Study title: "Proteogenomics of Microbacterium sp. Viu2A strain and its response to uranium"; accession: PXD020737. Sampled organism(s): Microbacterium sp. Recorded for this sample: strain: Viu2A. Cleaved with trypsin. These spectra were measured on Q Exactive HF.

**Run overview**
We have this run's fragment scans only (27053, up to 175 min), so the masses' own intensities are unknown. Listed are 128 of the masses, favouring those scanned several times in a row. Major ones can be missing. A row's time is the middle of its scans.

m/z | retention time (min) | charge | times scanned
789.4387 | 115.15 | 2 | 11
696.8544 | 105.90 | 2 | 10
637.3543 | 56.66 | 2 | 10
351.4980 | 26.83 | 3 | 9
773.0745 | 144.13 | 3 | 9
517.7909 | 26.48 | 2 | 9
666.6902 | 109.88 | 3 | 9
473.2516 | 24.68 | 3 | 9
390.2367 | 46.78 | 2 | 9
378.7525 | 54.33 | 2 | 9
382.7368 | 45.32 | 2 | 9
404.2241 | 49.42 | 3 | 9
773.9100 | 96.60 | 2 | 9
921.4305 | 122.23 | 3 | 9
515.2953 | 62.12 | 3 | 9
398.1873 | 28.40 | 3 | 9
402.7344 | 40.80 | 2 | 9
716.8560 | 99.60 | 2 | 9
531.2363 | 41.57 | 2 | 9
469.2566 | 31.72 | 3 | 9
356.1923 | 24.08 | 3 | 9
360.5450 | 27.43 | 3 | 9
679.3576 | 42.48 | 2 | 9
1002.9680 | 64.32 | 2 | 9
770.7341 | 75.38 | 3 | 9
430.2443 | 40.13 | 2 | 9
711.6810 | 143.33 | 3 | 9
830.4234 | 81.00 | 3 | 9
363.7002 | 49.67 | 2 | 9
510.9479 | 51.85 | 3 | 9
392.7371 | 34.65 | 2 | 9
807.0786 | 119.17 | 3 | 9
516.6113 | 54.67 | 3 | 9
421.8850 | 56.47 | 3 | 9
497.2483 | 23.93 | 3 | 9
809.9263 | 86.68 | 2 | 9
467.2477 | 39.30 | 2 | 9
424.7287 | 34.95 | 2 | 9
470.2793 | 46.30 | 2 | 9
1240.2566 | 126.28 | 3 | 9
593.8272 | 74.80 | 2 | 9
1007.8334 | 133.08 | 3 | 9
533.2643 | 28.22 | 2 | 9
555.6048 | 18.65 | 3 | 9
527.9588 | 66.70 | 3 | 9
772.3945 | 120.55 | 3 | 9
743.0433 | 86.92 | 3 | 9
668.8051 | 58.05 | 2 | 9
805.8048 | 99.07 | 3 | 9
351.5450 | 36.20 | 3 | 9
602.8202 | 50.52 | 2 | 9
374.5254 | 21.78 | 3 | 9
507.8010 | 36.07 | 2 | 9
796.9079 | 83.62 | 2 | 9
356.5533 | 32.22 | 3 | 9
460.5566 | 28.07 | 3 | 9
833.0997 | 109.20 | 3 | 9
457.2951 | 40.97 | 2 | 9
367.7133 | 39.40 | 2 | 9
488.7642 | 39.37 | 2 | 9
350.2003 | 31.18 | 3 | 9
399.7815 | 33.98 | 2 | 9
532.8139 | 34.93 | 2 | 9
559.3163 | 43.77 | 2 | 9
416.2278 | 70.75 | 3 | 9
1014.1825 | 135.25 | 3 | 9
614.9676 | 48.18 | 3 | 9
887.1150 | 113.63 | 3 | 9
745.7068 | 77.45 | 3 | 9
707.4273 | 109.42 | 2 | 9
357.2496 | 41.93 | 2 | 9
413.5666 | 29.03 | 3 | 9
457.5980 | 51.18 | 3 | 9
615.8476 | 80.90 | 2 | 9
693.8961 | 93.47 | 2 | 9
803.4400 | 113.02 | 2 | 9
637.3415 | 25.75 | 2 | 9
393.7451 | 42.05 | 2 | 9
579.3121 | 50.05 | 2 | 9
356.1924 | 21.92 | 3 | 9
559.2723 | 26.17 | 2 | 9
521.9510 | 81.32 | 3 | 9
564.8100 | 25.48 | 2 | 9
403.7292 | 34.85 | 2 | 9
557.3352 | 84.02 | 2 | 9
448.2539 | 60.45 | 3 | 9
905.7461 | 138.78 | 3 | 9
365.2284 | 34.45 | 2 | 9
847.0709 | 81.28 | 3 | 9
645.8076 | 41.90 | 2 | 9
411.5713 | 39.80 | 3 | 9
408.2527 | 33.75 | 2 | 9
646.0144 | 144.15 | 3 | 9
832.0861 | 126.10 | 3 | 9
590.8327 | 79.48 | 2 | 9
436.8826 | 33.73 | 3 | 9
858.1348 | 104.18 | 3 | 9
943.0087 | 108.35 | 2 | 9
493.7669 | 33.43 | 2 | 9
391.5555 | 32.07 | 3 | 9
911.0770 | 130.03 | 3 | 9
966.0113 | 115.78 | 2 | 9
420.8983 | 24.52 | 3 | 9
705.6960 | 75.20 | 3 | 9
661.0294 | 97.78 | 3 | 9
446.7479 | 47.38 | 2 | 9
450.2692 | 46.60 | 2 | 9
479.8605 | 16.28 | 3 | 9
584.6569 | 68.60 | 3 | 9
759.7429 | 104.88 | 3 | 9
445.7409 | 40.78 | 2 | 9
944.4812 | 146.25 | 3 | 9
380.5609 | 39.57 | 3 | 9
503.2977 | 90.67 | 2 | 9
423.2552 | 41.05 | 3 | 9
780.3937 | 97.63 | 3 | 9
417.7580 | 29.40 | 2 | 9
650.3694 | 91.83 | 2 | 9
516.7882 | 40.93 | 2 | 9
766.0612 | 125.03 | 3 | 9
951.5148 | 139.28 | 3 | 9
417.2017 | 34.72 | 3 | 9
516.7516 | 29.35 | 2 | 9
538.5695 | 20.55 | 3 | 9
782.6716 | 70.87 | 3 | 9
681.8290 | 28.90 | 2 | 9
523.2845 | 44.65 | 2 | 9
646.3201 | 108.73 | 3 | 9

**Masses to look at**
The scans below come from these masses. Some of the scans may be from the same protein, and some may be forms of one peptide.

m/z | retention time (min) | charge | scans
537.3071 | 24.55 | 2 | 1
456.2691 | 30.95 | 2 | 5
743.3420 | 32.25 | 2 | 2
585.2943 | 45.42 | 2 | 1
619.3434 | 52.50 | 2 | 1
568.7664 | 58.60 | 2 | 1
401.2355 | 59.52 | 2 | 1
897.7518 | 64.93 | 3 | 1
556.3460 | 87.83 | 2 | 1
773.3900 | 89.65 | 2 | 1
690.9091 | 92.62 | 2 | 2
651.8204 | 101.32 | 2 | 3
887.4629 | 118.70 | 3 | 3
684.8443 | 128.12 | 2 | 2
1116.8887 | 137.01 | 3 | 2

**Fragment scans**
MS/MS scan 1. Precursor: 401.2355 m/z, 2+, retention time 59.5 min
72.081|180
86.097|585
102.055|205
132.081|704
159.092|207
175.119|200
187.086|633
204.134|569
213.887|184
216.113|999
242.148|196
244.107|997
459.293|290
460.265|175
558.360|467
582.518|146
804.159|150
Putative peptide: GWVAALGK 90%
Peak labels: {"204.134": "y2", "459.293": "y5", "558.360": "y6", "244.107": "b2", "216.113": "a2", "242.148": "internal VAA", "72.081": "immonium V", "86.097": "immonium L/I", "159.092": "immonium W"}

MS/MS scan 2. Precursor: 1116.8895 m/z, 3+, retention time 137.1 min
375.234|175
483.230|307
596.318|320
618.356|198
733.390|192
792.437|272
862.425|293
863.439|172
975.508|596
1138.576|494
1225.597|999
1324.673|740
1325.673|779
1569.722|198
Putative peptide: RNPDLPVTENDSTELETIVSYIEDSGVTVR 90%
Peak labels: {"375.234": "y3", "618.356": "y6", "733.390": "y7", "862.425": "y8", "975.508": "y9", "1138.576": "y10", "1225.597": "y11", "1324.673": "y12", "483.230": "b4", "596.318": "b5", "792.437": "b7", "1325.673": "y12 13C"}

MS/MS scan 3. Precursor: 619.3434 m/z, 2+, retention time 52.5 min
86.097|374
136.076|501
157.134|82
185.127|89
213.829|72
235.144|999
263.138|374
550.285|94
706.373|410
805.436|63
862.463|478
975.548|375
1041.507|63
Putative peptide: YVIGVGVSGSTAK 90%
Peak labels: {"550.285": "y6", "706.373": "y8", "805.436": "y9", "862.463": "y10", "975.548": "y11", "263.138": "b2", "235.144": "a2", "86.097": "immonium L/I", "136.076": "immonium Y"}

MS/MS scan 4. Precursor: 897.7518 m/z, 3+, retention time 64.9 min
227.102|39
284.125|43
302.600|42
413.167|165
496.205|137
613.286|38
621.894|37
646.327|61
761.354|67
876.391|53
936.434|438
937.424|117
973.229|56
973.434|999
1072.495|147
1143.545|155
Putative peptide: KYDDVDSIPEGETVAVPDDASNQAR 90%
Peak labels: {"646.327": "y6", "761.354": "y7", "876.391": "y8", "973.434": "y9", "1072.495": "y10", "1143.545": "y11", "936.434": "b8", "613.286": "y12-NH3^2+", "227.102": "internal PE", "284.125": "internal PEG", "413.167": "internal PEGE"}

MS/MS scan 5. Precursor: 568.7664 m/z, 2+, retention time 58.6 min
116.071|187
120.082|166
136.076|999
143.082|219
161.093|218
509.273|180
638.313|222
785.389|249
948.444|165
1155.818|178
Putative peptide: STYFEGTGFK 90%
Peak labels: {"509.273": "y5", "638.313": "y6", "785.389": "y7", "948.444": "y8", "161.093": "a2", "120.082": "immonium F", "136.076": "immonium Y"}

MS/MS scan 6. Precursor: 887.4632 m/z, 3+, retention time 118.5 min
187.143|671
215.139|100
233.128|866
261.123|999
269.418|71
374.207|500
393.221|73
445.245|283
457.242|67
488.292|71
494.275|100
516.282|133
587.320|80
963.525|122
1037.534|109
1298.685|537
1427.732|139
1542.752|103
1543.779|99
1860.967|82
Putative peptide: TIPYLAAAGLFDEPTHEQLVTAFR 90%
Peak labels: {"393.221": "y3", "494.275": "y4", "963.525": "y8", "1298.685": "y11", "1427.732": "y12", "1542.752": "y13", "215.139": "b2", "457.242": "b4-H2O", "187.143": "a2", "374.207": "internal IPY", "445.245": "internal PYLA", "516.282": "internal PYLAA", "587.320": "internal PYLAAA"}

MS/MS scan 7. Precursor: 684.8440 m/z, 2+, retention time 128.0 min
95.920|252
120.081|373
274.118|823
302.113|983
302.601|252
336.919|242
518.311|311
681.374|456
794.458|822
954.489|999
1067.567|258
Putative peptide: DWLC[Carbamidomethyl]LYPFVR 99%
Peak labels: {"518.311": "y4", "681.374": "y5", "794.458": "y6", "954.489": "y7", "1067.567": "y8", "302.113": "b2", "274.118": "a2", "120.081": "immonium F"}

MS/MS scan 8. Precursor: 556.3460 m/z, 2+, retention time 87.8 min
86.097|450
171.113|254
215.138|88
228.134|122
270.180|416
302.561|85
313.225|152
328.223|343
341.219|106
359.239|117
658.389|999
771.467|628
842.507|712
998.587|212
Putative peptide: LGVALGLEAIR 99%
Peak labels: {"359.239": "y3", "658.389": "y6", "771.467": "y7", "842.507": "y8", "998.587": "y10", "171.113": "b2", "270.180": "b3", "341.219": "b4", "313.225": "a4", "228.134": "internal GVA", "86.097": "immonium L/I"}

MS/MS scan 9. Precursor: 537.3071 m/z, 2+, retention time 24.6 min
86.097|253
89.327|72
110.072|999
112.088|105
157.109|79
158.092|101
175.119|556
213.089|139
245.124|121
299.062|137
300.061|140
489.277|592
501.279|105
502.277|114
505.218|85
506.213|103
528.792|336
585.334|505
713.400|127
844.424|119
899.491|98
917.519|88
Putative peptide: RLTVDQVSR 99%
Peak labels: {"175.119": "y1", "489.277": "y4", "585.334": "b5", "713.400": "b6", "899.491": "b8", "157.109": "y1-H2O", "158.092": "y1-NH3", "245.124": "y2-NH3", "528.792": "parent-NH3^2+", "86.097": "immonium L/I", "112.088": "immonium R-NH3"}

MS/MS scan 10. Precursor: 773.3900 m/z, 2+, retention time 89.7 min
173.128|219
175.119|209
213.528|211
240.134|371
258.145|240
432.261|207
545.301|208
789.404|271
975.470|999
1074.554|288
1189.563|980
Putative peptide: GVTVDVDALEDVASR 99%
Peak labels: {"175.119": "y1", "432.261": "y4", "789.404": "y7", "975.470": "y9", "1074.554": "y10", "1189.563": "y11", "258.145": "b3", "240.134": "b3-H2O"}

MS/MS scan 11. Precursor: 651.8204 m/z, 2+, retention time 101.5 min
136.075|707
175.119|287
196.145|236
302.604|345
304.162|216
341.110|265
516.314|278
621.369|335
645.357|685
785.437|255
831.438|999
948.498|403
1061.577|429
Putative peptide: EGGDLWEVLER 99%
Peak labels: {"175.119": "y1", "304.162": "y2", "516.314": "y4", "645.357": "y5", "831.438": "y6", "341.110": "b4-H2O"}

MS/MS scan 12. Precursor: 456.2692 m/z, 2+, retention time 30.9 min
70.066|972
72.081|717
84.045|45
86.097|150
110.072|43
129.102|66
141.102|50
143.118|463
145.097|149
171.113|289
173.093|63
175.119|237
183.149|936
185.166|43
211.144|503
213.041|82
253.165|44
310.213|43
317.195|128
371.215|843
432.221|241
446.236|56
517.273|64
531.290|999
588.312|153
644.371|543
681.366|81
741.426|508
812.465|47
Putative peptide: VAPLVQER 99%
Peak labels: {"175.119": "y1", "432.221": "y3", "531.290": "y4", "644.371": "y5", "741.426": "y6", "371.215": "y6^2+", "812.465": "y7", "171.113": "b2", "143.118": "a2", "183.149": "internal PL-CO", "211.144": "internal PL", "310.213": "internal PLV", "70.066": "immonium P", "72.081": "immonium V", "84.045": "immonium E-H2O", "86.097": "immonium L/I"}
Probably co-isolated: LRPGEQVAAEAAR (3+), giving y3 317.195, y4 446.236, y5 517.273, y6 588.312, b6 681.366

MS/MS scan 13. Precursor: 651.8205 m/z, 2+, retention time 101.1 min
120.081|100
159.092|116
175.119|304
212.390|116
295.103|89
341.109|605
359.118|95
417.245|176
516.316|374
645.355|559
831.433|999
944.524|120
The same precursor as scan 11 and at about the same time. The peaks in common include scan 11's y1, y4, y5 and y6.
Putative peptide: EGGDLWEVLER 99%
Peak labels: {"175.119": "y1", "417.245": "y3", "516.316": "y4", "645.355": "y5", "831.433": "y6", "944.524": "y7", "359.118": "b4", "341.109": "b4-H2O", "159.092": "immonium W"}

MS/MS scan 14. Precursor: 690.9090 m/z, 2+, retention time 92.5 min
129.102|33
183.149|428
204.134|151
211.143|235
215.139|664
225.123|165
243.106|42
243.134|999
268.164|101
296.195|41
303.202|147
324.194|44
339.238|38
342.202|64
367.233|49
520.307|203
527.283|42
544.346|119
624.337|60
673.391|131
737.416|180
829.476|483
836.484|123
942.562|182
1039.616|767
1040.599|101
Putative peptide: ELVPLGVEGAIVGK 99%
Peak labels: {"204.134": "y2", "303.202": "y3", "544.346": "y6", "673.391": "y7", "829.476": "y9", "942.562": "y10", "1039.616": "y11", "520.307": "y11^2+", "243.134": "b2", "342.202": "b3", "129.102": "y1-H2O", "225.123": "b2-H2O", "324.194": "b3-H2O", "215.139": "a2", "183.149": "internal PL-CO", "211.143": "internal PL", "268.164": "internal PLG", "367.233": "internal VPLG"}

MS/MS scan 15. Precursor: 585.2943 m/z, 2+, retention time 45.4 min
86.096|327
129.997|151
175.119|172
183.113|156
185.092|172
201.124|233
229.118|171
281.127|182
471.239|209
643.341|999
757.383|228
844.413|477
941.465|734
Putative peptide: LDPSNPEELR 99%
Peak labels: {"175.119": "y1", "643.341": "y5", "757.383": "y6", "844.413": "y7", "941.465": "y8", "471.239": "y8^2+", "229.118": "b2", "201.124": "a2", "185.092": "internal PS", "86.096": "immonium L/I"}

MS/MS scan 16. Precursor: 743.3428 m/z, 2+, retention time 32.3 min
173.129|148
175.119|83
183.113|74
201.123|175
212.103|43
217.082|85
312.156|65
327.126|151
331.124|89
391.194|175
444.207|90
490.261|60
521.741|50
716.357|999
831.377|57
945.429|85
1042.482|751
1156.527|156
Putative peptide: ISENPNDPEVTDR 99%
Peak labels: {"175.119": "y1", "391.194": "y3", "490.261": "y4", "716.357": "y6", "831.377": "y7", "945.429": "y8", "1042.482": "y9", "521.741": "y9^2+", "1156.527": "y10", "201.123": "b2", "444.207": "b4", "183.113": "b2-H2O", "312.156": "b3-H2O", "173.129": "a2", "212.103": "internal NP", "217.082": "internal SE", "331.124": "internal SEN"}

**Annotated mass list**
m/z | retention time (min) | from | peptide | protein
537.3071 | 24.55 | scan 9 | RLTVDQVSR | NAD(P)H-quinone dehydrogenase (A0AAD3ZYS6)
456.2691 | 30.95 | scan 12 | VAPLVQER | gltX
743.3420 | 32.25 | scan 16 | ISENPNDPEVTDR | NYN domain-containing protein (A0ACD4B345)
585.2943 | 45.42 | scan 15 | LDPSNPEELR | Zinc-dependent metalloprotease (A0AAJ5SHG7)
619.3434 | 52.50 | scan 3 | YVIGVGVSGSTAK | NYN domain-containing protein (A0ACD4B345)
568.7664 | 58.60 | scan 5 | STYFEGTGFK | 1-acyl-sn-glycerol-3-phosphate acyltransferase (A0ACD4B290)
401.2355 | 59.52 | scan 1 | GWVAALGK | 3-hydroxyacyl-CoA dehydrogenase family protein (A0AAJ6AQP4)
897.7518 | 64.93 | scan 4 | KYDDVDSIPEGETVAVPDDASNQAR | MetQ/NlpA family ABC transporter substrate-binding protein (A0ACD4B9F6)
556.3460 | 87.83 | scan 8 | LGVALGLEAIR | 3-hydroxyacyl-CoA dehydrogenase family protein (A0AAJ6AQP4)
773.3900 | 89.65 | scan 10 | GVTVDVDALEDVASR | Zinc-dependent metalloprotease (A0AAJ5SHG7)
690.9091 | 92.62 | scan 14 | ELVPLGVEGAIVGK | hisA
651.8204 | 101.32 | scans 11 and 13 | EGGDLWEVLER | hisA
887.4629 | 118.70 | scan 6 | TIPYLAAAGLFDEPTHEQLVTAFR | gltX
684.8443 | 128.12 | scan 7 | DWLC[Carbamidomethyl]LYPFVR | chdC
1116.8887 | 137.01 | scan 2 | RNPDLPVTENDSTELETIVSYIEDSGVTVR | chdC

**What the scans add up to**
- Scans 1 and 8: 2 peptides of 3-hydroxyacyl-CoA dehydrogenase family protein (PWF71_05105, A0AAJ6AQP4, Microbacterium maritypicum). These scans cover residues 174-181 and 197-207 of its 289 residues.
- Scans 2 and 7: 2 peptides of Coproheme decarboxylase (chdC, A0AAJ5VAJ6, Microbacterium maritypicum). These scans cover residues 21-50 and 123-132 of its 226 residues.
- Scans 3 and 16: 2 peptides of NYN domain-containing protein (NMQ05_12835, A0ACD4B345, Microbacterium maritypicum). These scans cover residues 39-51 and 157-169 of its 332 residues.
- Scans 6 and 12: 2 peptides of Glutamate--tRNA ligase (gltX, A0A4Y4B246, Microbacterium maritypicum). These scans cover residues 354-385 of its 501 residues.
- Scans 10 and 15: 2 peptides of Zinc-dependent metalloprotease (PWF71_10885, A0AAJ5SHG7, Microbacterium maritypicum). These scans cover residues 264-288 of its 469 residues.
- Scans 11, 13 and 14: 2 peptides of 1-(5-phosphoribosyl)-5-[(5-phosphoribosylamino)methylideneamino] imidazole-4-carboxamide isomerase (hisA, A0A4Y4B3E9, Microbacterium maritypicum). These scans cover residues 151-161 and 217-230 of its 248 residues.